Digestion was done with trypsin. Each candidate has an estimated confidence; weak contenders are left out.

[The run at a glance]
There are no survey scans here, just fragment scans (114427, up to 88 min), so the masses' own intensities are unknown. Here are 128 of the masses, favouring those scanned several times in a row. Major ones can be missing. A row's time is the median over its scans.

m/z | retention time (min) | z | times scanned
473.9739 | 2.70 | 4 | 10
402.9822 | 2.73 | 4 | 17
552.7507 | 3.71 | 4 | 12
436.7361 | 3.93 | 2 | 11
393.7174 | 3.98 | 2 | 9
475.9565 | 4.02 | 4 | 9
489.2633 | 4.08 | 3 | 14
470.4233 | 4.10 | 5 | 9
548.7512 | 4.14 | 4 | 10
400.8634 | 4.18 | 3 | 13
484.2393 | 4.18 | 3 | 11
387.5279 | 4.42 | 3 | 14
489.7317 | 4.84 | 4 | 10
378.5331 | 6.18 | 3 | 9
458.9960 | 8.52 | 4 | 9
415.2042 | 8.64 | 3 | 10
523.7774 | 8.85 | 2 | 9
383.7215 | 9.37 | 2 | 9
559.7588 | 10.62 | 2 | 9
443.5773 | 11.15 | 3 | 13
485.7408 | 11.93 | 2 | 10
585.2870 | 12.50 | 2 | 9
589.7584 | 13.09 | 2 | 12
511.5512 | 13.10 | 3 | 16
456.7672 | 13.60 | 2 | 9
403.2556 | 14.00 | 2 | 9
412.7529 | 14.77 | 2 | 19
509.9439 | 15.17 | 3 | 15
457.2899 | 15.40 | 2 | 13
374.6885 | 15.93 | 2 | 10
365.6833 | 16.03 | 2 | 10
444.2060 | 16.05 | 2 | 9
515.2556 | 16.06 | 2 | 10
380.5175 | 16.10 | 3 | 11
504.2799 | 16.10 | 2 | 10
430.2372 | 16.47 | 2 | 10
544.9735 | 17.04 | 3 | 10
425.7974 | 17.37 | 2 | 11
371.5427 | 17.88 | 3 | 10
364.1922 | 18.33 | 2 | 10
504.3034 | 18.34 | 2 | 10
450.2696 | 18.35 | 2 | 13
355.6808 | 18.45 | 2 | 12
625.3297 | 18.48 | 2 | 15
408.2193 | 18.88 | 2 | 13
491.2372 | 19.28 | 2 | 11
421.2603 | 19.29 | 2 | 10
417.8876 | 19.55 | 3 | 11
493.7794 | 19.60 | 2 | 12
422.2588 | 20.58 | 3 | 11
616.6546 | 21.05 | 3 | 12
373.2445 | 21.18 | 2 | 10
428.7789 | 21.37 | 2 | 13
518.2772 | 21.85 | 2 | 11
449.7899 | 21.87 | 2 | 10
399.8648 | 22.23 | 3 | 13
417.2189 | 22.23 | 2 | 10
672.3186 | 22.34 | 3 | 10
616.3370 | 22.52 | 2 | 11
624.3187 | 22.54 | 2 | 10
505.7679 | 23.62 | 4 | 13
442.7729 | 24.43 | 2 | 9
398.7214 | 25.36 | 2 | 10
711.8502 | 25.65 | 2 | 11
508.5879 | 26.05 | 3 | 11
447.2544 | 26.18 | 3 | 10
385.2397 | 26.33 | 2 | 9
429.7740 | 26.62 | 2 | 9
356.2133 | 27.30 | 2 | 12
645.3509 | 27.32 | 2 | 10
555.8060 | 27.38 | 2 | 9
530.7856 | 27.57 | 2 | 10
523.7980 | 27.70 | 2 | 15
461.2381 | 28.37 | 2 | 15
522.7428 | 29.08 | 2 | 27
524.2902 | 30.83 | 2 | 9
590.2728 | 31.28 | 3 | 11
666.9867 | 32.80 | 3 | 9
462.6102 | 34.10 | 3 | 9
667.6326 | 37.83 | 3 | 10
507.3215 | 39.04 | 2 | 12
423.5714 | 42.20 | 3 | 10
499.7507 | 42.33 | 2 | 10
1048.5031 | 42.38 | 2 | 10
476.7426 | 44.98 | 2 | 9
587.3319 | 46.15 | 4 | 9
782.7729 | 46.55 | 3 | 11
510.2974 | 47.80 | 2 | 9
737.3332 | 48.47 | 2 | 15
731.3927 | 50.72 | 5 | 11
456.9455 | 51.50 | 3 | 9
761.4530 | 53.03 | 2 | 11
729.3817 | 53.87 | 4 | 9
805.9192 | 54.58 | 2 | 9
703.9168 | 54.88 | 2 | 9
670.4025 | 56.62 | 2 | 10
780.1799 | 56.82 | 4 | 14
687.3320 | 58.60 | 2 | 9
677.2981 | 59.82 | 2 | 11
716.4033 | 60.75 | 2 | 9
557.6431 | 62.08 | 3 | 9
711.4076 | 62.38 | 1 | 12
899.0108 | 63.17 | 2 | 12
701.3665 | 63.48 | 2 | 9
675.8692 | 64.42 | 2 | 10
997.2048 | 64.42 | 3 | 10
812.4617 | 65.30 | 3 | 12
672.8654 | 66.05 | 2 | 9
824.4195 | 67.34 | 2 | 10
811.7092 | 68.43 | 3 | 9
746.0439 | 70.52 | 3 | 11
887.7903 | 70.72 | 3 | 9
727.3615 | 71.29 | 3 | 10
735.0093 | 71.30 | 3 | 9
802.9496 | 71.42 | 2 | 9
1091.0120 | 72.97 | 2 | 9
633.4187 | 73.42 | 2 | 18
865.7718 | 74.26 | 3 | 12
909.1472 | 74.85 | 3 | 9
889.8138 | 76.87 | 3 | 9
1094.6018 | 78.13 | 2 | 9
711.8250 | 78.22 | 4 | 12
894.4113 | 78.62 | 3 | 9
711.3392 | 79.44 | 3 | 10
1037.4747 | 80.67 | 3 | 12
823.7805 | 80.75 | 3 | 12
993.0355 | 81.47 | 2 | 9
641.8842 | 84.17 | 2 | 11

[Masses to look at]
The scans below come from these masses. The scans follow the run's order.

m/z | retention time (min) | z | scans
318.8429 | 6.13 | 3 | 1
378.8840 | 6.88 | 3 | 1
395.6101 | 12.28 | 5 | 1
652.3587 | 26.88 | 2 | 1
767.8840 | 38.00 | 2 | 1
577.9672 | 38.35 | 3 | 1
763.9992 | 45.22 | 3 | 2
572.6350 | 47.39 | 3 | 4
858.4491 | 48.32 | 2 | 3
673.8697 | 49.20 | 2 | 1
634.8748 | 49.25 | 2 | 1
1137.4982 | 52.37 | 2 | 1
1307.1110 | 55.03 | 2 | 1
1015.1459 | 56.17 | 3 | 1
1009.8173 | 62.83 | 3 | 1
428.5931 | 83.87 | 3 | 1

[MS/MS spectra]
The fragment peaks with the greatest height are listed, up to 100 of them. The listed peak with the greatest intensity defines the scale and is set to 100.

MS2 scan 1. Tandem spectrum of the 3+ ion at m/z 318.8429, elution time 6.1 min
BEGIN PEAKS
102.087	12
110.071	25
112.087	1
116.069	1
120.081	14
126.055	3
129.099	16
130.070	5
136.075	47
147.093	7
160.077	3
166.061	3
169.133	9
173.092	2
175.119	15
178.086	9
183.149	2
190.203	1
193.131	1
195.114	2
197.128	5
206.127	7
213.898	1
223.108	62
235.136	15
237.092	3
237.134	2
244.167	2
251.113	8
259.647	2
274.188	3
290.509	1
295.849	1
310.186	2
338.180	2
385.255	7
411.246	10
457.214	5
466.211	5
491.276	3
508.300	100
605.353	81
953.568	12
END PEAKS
Fragment matches:
175.119  y1 +R
274.188  y2 +V
411.246  y3 +H
206.127  y3(2+)
508.300  y4 +P
605.353  y5 +P
491.276  y4-17
223.108  a2
169.133  internal-VP-28
195.114  internal-PP
197.128  internal-VP
237.134  internal-HV
110.071  immonium H
112.087  immonium R-17
136.075  immonium Y
Peptide: SYVPPHVR (99%)

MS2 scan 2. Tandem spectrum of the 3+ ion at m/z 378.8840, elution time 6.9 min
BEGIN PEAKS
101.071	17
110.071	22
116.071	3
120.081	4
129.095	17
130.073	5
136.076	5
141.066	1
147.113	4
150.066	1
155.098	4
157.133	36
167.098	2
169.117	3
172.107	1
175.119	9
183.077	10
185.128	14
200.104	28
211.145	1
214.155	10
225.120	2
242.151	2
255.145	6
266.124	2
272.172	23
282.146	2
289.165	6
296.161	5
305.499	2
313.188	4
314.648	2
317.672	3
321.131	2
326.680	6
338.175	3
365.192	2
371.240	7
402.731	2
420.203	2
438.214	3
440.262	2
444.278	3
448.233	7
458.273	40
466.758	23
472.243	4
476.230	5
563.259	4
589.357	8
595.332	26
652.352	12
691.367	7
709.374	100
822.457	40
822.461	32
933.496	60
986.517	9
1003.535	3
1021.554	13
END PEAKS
Fragment matches:
175.119  y1 +R
272.172  y2 +P
371.240  y3 +V
458.273  y4 +S
595.332  y5 +H
652.352  y6 +G
326.680  y6(2+)
709.374  y7 +G
822.457  y8 +L
1021.554  y10 +AQ
185.128  b2 +LA
313.188  b3 +Q
255.145  y2-17
440.262  y4-18
289.165  y5-18(2+)
317.672  y6-18(2+)
691.367  y7-18
402.731  y8-18(2+)
933.496  y9-17
466.758  y9-18(2+)
1003.535  y10-18
296.161  b3-17
157.133  a2
172.107  internal-AQ-28
200.104  internal-AQ
214.155  internal-QL-28
242.151  internal-QL
365.192  internal-LGGH
101.071  immonium Q
110.071  immonium H
Peptide: LAQLGGHSVPR (99%)

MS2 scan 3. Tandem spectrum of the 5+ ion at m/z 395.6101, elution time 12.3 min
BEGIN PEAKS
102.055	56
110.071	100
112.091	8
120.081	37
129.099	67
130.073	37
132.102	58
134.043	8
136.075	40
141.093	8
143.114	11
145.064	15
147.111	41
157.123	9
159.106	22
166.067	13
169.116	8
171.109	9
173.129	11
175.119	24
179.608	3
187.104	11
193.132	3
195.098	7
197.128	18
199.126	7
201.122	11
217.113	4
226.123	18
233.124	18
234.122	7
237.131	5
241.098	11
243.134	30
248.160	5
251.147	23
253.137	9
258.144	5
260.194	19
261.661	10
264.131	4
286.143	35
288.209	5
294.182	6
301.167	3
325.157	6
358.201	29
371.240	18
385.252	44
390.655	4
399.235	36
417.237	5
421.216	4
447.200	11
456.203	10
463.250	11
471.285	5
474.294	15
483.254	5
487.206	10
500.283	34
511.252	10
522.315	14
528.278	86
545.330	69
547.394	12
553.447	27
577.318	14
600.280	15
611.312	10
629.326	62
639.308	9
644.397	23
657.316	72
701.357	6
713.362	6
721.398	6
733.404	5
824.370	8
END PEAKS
Fragment matches:
175.119  y1 +R
385.252  y3 +PI
193.132  y3(2+)
522.315  y4 +H
261.661  y4(2+)
251.147  b2 +LH
824.370  b7
456.203  b8(2+) +S
417.237  y7-18(2+)
447.200  b8-18(2+)
102.055  immonium E
110.071  immonium H
136.075  immonium Y
Peptide: LHSYEGHSLVETVHPIR (90%)

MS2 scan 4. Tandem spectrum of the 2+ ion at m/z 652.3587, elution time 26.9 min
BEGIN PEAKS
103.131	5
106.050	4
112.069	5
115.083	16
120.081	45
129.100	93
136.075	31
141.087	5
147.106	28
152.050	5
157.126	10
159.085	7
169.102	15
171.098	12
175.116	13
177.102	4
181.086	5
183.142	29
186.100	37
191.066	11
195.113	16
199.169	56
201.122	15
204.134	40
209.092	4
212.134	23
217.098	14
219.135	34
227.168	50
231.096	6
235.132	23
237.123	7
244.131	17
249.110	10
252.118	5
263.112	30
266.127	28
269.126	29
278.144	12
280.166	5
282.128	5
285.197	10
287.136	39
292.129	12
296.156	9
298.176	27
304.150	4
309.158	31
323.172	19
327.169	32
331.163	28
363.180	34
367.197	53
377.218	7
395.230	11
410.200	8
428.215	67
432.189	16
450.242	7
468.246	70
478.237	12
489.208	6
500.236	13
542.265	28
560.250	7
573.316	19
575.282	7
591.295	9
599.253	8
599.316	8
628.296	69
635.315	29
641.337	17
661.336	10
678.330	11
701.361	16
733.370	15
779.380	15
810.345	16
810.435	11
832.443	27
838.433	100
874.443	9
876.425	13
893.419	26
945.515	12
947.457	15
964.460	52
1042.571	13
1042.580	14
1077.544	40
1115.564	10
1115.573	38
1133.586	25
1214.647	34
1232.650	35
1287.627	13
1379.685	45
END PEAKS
Fragment matches:
591.295  y5
678.330  y6 +S
779.380  y7 +T
893.419  y8 +N
964.460  y9 +A
1077.544  y10 +I
1042.580  b10
244.131  y2-18
Peptide: ILIANTSLDTDK (90%)

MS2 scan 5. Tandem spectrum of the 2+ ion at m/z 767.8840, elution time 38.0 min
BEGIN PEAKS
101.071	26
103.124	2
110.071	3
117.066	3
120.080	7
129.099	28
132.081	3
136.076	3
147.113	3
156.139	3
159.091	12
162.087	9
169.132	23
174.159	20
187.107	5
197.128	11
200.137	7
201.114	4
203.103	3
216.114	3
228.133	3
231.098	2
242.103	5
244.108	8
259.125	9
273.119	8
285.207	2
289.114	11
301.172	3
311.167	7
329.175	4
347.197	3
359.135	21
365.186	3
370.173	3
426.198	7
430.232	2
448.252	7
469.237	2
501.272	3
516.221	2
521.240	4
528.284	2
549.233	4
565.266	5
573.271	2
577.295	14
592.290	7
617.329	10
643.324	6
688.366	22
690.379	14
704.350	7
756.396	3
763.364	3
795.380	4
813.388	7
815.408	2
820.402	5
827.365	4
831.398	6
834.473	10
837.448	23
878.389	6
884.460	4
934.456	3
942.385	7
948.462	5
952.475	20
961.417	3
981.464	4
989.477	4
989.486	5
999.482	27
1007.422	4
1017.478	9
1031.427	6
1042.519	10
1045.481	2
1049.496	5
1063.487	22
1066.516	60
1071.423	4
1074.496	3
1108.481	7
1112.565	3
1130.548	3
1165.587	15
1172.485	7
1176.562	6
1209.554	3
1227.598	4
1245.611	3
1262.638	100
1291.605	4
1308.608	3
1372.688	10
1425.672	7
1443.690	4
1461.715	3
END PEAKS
Fragment matches:
448.252  y4
577.295  y5 +E
690.379  y6 +I
837.448  y7 +F
952.475  y8 +D
1066.516  y9 +N
1165.587  y10 +V
1262.638  y11 +P
273.119  b3 +SGQ
370.173  b4 +P
469.237  b5 +V
934.456  y8-18
1049.496  y9-17
1245.611  y11-17
1372.688  y12-18
827.365  b8-18
117.066  a2
426.198  internal-PVND
573.271  internal-PVNDF
101.071  immonium Q
120.080  immonium F
Peptide: SGQPVNDFIETATR (90%)

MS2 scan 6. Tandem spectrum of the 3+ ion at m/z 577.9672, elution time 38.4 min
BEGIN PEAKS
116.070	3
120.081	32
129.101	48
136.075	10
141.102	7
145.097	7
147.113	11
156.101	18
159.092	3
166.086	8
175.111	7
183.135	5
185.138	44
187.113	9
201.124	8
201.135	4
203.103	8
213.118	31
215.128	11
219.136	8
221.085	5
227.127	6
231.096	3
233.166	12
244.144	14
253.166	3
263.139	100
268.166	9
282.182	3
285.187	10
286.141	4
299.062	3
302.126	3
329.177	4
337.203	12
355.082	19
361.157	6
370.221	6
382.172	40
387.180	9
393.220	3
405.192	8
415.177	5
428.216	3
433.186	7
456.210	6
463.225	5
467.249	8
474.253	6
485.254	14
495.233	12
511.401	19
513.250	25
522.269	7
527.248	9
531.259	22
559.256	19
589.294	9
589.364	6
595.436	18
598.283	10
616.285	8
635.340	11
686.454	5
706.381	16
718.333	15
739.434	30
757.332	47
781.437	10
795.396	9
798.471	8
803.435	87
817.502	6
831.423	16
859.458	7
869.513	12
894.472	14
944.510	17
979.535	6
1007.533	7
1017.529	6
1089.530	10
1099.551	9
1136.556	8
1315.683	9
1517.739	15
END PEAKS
Fragment matches:
147.113  y1 +K
393.220  y3 +M(+15.99)V
522.269  y4 +E
635.340  y5 +L
706.381  y6 +A
803.435  y7 +P
1017.529  y9 +DV
616.285  b7
129.101  y1-18
739.434  y7-64
1099.551  y10-17
456.210  b5-18
527.248  b6-18
598.283  b7-18
145.097  a2
Peptide: ATETAAAVDVPALEM(+15.99)VK (99%)

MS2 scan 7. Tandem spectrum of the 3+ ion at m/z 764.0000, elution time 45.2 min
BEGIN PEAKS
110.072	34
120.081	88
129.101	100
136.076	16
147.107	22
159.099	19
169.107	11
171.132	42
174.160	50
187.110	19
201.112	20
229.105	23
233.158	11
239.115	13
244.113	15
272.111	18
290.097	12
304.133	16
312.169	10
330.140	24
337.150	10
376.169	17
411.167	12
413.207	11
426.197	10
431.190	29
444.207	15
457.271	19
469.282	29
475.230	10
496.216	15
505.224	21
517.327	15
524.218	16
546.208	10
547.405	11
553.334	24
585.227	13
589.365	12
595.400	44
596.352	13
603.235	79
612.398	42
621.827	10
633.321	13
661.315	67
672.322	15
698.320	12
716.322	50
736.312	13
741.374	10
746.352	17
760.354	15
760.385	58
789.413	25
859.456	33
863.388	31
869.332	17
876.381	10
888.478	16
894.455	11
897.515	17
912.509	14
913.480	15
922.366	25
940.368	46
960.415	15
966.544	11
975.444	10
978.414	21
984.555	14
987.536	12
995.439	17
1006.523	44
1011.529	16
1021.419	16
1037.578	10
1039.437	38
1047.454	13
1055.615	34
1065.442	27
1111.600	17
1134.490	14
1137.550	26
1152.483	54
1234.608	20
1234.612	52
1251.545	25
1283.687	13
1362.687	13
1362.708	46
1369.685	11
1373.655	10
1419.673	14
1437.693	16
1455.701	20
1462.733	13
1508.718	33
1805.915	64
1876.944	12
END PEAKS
Fragment matches:
330.140  y3 +HSS
431.190  y4 +T
546.208  y5 +D
603.235  y6 +G
716.322  y7 +L
863.388  y8 +F
978.414  y9 +D
1065.442  y10 +S
1152.483  y11 +S
1251.545  y12 +V
304.133  b3 +GVM(+15.99)
524.218  b5 +GY
869.332  b8 +TED
940.368  b9 +A
1039.437  b10 +V
585.227  y6-18
960.415  y9-18
922.366  b9-18
975.444  b10-64
1021.419  b10-18
129.101  a2
290.097  internal-SSD
110.072  immonium H
120.081  immonium F
136.076  immonium Y
Peptide: GVM(+15.99)GYTEDAVVSSDFLGDTHSS (99%)

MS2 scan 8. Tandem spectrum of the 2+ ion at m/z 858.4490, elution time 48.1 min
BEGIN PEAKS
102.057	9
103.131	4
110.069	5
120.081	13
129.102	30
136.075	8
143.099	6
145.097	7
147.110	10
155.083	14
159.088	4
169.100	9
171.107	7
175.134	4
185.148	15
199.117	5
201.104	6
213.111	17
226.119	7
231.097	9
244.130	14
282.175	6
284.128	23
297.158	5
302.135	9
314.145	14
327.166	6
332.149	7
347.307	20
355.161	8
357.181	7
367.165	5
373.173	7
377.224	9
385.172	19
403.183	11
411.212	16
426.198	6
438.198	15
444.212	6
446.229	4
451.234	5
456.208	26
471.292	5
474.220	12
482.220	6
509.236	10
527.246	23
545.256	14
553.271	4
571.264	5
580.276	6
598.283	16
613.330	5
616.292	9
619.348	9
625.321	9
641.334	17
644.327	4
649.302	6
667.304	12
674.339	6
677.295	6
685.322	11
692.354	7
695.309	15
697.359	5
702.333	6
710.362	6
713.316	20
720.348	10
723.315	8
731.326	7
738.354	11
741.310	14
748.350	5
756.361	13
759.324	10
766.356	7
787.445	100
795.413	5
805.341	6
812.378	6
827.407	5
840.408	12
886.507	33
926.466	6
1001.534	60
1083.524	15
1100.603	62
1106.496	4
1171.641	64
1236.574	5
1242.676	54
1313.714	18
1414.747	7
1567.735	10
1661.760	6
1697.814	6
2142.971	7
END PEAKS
Against scan 6, this peptide measures about 16.00 Da lighter. The peaks in common include scan 6's b7. Shifted by that mass: that scan's y3 to 377.224, y5 to 619.348, y7 to 787.445, y9 to 1001.534.
Fragment matches:
377.224  y3 +MVK
619.348  y5 +LE
787.445  y7 +PA
886.507  y8 +V
1001.534  y9 +D
1100.603  y10 +V
1171.641  y11 +A
1242.676  y12 +A
1313.714  y13 +A
302.135  b3 +ATE
403.183  b4 +T
474.220  b5 +A
545.256  b6 +A
616.292  b7 +A
129.102  y1-18
613.330  y12-17(2+)
155.083  b2-18
284.128  b3-18
385.172  b4-18
456.208  b5-18
527.246  b6-18
598.283  b7-18
812.378  b9-18
145.097  a2
226.119  internal-TAA-18
231.097  internal-TE
244.130  internal-TAA
373.173  internal-ETAA
641.334  internal-PALEMV
102.057  immonium E
Peptide: ATETAAAVDVPALEMVK (99%)

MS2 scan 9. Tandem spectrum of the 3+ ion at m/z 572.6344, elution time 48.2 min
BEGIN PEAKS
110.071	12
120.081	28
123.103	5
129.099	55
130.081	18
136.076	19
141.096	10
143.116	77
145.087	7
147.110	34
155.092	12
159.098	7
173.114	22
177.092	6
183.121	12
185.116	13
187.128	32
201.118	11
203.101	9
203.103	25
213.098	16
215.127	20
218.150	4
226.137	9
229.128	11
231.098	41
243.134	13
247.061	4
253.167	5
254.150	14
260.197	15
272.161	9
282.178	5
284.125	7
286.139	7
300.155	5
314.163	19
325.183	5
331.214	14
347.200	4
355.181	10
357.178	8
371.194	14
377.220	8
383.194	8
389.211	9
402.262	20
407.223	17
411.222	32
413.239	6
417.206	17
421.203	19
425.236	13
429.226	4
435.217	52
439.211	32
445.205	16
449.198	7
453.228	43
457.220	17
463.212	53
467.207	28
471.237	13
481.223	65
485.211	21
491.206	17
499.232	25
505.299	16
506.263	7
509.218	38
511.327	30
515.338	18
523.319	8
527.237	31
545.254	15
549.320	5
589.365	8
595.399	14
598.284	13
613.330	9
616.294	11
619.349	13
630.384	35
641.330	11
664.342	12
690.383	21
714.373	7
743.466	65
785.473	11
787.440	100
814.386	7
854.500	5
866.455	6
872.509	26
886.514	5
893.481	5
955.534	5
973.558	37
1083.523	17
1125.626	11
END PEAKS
The same neutral mass as scan 8, in a different charge state and at about the same time. Shared peaks include that scan's b6, b7, y3, y5, y7 and y8.
Fragment matches:
377.220  y3 +MVK
506.263  y4 +E
619.349  y5 +L
690.383  y6 +A
787.440  y7 +P
886.514  y8 +V
545.254  b6
616.294  b7 +A
613.330  y12-17(2+)
284.125  b3-18
527.237  b6-18
598.284  b7-18
Peptide: ATETAAAVDVPALEMVK (90%)

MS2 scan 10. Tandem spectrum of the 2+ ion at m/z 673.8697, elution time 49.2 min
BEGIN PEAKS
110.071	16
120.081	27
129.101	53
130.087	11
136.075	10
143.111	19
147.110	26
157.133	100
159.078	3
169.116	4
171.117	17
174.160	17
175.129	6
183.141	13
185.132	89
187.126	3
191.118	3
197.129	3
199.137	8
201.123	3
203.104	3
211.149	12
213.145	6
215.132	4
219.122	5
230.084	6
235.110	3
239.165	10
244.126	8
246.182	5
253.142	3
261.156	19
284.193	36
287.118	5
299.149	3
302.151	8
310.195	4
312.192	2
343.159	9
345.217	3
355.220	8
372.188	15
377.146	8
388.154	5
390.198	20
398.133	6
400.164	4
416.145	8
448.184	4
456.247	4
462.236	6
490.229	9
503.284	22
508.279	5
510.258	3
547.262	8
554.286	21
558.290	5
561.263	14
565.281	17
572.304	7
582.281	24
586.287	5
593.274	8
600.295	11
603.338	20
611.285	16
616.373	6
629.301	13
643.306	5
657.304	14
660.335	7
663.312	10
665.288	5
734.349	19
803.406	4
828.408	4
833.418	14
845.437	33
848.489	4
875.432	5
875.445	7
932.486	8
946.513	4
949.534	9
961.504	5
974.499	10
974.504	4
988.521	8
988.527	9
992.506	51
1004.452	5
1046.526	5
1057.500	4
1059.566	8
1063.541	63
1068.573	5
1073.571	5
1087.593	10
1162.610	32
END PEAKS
Fragment matches:
147.110  y1 +K
261.156  y2 +N
390.198  y3 +E
503.284  y4 +I
616.373  y5 +L
845.437  y7 +DN
992.506  y8 +F
1063.541  y9 +A
1162.610  y10 +V
185.132  b2 +AI
284.193  b3 +V
130.087  y1-17
244.126  y2-17
372.188  y3-18
828.408  y7-17
974.499  y8-18
1046.526  y9-17
1068.573  b10-18
157.133  a2
343.159  internal-DNL
377.146  internal-FDN
448.184  internal-AFDN
456.247  internal-DNLI
490.229  internal-FDNL
120.081  immonium F
Peptide: AIVAFDNLIENK (99%)

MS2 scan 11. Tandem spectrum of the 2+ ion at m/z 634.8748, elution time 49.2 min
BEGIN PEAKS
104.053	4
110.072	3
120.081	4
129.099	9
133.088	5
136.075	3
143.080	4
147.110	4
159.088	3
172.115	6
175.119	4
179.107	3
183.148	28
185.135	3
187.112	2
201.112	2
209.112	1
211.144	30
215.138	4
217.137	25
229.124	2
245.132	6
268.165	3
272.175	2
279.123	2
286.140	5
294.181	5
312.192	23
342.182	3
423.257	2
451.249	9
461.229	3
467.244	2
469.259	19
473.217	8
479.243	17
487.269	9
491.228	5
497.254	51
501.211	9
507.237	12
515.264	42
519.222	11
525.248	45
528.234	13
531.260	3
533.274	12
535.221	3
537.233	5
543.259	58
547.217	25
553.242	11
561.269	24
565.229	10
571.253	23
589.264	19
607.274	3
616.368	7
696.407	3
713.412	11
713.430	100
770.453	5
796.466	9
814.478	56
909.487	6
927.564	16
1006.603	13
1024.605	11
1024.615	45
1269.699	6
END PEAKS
Fragment matches:
175.119  y1 +R
713.430  y7
814.478  y8 +T
927.564  y9 +L
1024.615  y10 +P
245.132  b2 +ML
342.182  b3 +P
696.407  y7-17
796.466  y8-18
1006.603  y10-18
217.137  a2
294.181  internal-PLT-18
312.192  internal-PLT
104.053  immonium M
Peptide: MLPLTPASGLIR (99%)

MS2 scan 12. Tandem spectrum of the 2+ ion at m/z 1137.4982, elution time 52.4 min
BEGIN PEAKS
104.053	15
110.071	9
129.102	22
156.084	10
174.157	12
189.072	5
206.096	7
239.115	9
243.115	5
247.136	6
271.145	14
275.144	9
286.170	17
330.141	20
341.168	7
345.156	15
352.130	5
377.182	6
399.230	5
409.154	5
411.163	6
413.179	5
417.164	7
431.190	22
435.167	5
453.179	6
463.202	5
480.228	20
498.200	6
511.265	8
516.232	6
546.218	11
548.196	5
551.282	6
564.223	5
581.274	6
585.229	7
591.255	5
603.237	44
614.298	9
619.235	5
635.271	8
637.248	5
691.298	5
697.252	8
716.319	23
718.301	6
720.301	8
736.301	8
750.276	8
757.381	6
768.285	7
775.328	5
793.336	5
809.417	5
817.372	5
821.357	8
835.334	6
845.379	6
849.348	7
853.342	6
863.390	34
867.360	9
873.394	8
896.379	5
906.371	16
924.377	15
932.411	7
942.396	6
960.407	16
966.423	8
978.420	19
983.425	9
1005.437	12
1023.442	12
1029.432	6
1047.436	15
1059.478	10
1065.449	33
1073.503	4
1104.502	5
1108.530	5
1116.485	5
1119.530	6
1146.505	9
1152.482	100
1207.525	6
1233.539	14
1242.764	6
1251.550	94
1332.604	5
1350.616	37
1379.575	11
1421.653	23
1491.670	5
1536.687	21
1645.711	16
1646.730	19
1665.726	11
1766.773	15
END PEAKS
Compared with scan 7, this peptide measures about 16.00 Da lighter. Recurring here: that scan's y5, y6, y7, y8, y9, y10, y11 and y12. Moved by the same mass: scan 7's b8 to 853.342, b9 to 924.377, b10 to 1023.442.
Fragment matches:
330.141  y3 +HSS
431.190  y4 +T
546.218  y5 +D
603.237  y6 +G
716.319  y7 +L
863.390  y8 +F
978.420  y9 +D
1065.449  y10 +S
1152.482  y11 +S
1251.550  y12 +V
1350.616  y13 +V
1421.653  y14 +A
1536.687  y15 +D
1665.726  y16 +E
1766.773  y17 +T
345.156  b4
853.342  b8
924.377  b9 +A
1023.442  b10 +V
413.179  y4-18
585.229  y6-18
845.379  y8-18
960.407  y9-18
1047.436  y10-18
1233.539  y12-18
1332.604  y13-18
591.255  b6-18
720.301  b7-18
835.334  b8-18
906.371  b9-18
1005.437  b10-18
1104.502  b11-18
129.102  a2
896.379  a9
239.115  internal-TH
352.130  internal-MGY
411.163  internal-GDTH
417.164  internal-TEDA
453.179  internal-MGYT
104.053  immonium M
110.071  immonium H
Peptide: GVMGYTEDAVVSSDFLGDTHSS (99%)

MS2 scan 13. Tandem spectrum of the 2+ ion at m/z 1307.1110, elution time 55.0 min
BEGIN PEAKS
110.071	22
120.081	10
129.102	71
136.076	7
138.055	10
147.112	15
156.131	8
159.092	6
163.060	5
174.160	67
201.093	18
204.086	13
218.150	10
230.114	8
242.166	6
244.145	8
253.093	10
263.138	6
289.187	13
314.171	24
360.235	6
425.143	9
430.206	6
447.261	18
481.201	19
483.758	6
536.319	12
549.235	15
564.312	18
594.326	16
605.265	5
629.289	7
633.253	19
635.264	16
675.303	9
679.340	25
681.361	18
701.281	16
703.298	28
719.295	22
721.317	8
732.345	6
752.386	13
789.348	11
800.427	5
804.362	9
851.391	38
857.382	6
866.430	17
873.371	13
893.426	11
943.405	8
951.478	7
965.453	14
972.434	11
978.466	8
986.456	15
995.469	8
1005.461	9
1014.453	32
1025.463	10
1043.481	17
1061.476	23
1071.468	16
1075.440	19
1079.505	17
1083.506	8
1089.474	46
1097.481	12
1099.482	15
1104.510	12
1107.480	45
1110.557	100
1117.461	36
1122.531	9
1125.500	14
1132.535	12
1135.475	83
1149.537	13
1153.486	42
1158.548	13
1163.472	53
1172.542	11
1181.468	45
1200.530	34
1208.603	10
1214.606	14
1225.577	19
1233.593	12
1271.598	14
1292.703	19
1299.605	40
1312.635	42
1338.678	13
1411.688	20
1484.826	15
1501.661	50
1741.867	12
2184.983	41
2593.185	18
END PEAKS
Fragment matches:
147.112  y1 +K
218.150  y2 +A
289.187  y3 +A
447.261  y5 +SA
594.326  y6 +F
681.361  y7 +S
752.386  y8 +A
866.430  y9 +N
1110.557  y11 +PF
1225.577  y12 +D
1312.635  y13 +S
1411.688  y14 +V
2184.983  y20
1149.537  y21(2+) +I
314.171  b3 +AEL
564.312  b5 +IH
679.340  b6 +D
851.391  b8 +GD
1014.453  b9 +Y
1200.530  b10 +W
1299.605  b11 +V
1501.661  b13 +SD
129.102  y1-18
536.319  a5
986.456  a9
1172.542  a10
1271.598  a11
230.114  internal-SAA
425.143  internal-HDGD
430.206  internal-PFNA
110.071  immonium H
120.081  immonium F
136.076  immonium Y
159.092  immonium W
Peptide: AELIHDGDYWVSDPFNASFSAAAK as its M+2 isotope (99%)

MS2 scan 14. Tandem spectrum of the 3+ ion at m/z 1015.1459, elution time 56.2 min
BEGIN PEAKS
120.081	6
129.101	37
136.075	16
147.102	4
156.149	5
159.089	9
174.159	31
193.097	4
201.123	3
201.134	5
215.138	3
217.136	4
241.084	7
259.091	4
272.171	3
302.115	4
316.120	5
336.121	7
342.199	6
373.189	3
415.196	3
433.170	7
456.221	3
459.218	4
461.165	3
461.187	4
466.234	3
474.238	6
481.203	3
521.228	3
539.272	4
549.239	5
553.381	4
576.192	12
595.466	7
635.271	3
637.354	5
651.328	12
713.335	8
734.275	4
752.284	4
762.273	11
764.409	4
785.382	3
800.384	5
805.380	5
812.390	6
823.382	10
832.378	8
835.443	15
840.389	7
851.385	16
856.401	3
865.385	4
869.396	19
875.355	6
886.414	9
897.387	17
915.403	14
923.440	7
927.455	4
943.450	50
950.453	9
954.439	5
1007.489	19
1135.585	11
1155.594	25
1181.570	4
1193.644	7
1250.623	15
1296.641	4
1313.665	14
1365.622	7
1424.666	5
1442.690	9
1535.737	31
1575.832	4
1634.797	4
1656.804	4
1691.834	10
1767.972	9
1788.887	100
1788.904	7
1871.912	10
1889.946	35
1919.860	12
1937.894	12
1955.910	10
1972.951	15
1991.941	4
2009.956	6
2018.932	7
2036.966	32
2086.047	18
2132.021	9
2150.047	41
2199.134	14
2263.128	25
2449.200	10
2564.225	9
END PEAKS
Fragment matches:
466.234  y3 +QYR
651.328  y5 +GQ
764.409  y6 +L
835.443  y7 +A
950.453  y8 +D
1007.489  y9 +G
1135.585  y10 +K
1250.623  y11 +D
1365.622  y12 +D
1535.737  y14 +GL
1634.797  y15 +V
1691.834  y16 +G
1788.887  y17 +P
1889.946  y18 +T
2036.966  y19 +M(+15.99)
2150.047  y20 +I
2263.128  y21 +L
2449.200  y22 +W
2564.225  y23 +D
259.091  b2 +EE
316.120  b3 +G
1871.912  y18-18
2086.047  y20-64
2132.021  y20-18
2199.134  y21-64
241.084  b2-18
461.165  b4-18
576.192  b5-18
762.273  b6-18
875.355  b7-18
2018.932  b18-17
302.115  internal-DW
336.121  internal-GYD
415.196  internal-DWL
136.075  immonium Y
159.089  immonium W
Peptide: EEGYDWLIM(+15.99)TPGVGLDDKGDALGQQYR as its M+1 isotope (95%); else EEGYDWLIMTP(+15.99)GVGLDDKGDALGQQYR as its M+1 isotope (5%)
These differ only in where the modification sits.

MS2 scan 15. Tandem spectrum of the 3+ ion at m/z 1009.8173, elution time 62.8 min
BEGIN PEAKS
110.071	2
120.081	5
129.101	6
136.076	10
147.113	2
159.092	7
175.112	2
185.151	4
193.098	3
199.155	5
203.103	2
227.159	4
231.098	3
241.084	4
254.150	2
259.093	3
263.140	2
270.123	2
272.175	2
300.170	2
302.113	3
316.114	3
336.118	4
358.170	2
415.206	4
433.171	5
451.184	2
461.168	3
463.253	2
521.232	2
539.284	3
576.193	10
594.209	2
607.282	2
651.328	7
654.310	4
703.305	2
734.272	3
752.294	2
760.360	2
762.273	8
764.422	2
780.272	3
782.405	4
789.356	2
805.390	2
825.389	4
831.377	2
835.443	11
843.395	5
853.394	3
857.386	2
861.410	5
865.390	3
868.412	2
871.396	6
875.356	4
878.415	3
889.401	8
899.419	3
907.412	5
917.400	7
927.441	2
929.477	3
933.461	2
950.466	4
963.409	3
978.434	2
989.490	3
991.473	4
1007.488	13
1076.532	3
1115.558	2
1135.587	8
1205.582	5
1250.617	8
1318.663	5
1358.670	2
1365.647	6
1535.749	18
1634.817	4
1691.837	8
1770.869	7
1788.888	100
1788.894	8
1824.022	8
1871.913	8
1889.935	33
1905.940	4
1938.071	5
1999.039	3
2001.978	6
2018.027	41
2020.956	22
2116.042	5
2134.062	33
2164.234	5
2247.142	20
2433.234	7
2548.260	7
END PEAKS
Fragment matches:
651.328  y5
835.443  y7 +AL
950.466  y8 +D
1007.488  y9 +G
1135.587  y10 +K
1250.617  y11 +D
1365.647  y12 +D
1535.749  y14 +GL
1634.817  y15 +V
1691.837  y16 +G
1788.888  y17 +P
1889.935  y18 +T
2020.956  y19 +M
2134.062  y20 +I
2247.142  y21 +L
2433.234  y22 +W
2548.260  y23 +D
259.093  b2 +EE
316.114  b3 +G
594.209  b5 +YD
989.490  y9-18
1770.869  y17-18
1871.913  y18-18
2116.042  y20-18
1115.558  y21-17(2+)
241.084  b2-18
461.168  b4-18
576.193  b5-18
762.273  b6-18
875.356  b7-18
231.098  a2
254.150  internal-PGV
272.175  internal-WL-28
300.170  internal-WL
302.113  internal-DW
336.118  internal-GYD
539.284  internal-PGVGLD
136.076  immonium Y
159.092  immonium W
Peptide: EEGYDWLIMTPGVGLDDKGDALGQQYR as its M+1 isotope (99%)

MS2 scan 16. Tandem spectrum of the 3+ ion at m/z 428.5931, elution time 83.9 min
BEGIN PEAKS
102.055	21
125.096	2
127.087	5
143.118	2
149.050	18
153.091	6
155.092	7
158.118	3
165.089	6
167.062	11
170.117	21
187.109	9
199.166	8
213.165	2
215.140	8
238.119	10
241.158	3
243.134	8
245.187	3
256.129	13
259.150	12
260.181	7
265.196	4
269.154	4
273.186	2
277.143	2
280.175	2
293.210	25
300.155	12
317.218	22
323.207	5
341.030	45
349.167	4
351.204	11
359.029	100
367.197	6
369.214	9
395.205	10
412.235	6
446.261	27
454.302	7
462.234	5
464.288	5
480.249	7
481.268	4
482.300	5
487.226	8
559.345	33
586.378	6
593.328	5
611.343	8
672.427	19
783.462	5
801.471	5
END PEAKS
Fragment matches:
317.218  y3 +GLK
446.261  y4 +E
559.345  y5 +L
280.175  y5(2+)
672.427  y6 +L
801.471  y7 +E
256.129  b3 +GPT
369.214  b4 +L
482.300  b5 +I
611.343  b6 +E
783.462  y7-18
238.119  b3-18
351.204  b4-18
464.288  b5-18
593.328  b6-18
127.087  a2
454.302  a5
300.155  internal-LEG
102.055  immonium E
Peptide: GPTLIELLEGLK as its M+1 isotope (99%)

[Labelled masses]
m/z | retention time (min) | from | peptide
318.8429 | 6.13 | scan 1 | SYVPPHVR
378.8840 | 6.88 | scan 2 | LAQLGGHSVPR
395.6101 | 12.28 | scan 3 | LHSYEGHSLVETVHPIR
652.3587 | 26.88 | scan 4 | ILIANTSLDTDK
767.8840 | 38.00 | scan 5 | SGQPVNDFIETATR
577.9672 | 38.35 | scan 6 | ATETAAAVDVPALEM(+15.99)VK
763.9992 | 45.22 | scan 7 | GVM(+15.99)GYTEDAVVSSDFLGDTHSS
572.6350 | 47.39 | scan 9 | ATETAAAVDVPALEMVK
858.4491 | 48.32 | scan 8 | ATETAAAVDVPALEMVK
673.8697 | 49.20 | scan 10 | AIVAFDNLIENK
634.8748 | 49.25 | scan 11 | MLPLTPASGLIR
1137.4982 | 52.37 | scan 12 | GVMGYTEDAVVSSDFLGDTHSS
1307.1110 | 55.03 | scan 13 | AELIHDGDYWVSDPFNASFSAAAK as its M+2 isotope
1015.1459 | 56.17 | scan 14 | EEGYDWLIM(+15.99)TPGVGLDDKGDALGQQYR as its M+1 isotope (site uncertain)
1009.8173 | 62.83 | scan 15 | EEGYDWLIMTPGVGLDDKGDALGQQYR as its M+1 isotope
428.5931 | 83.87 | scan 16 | GPTLIELLEGLK as its M+1 isotope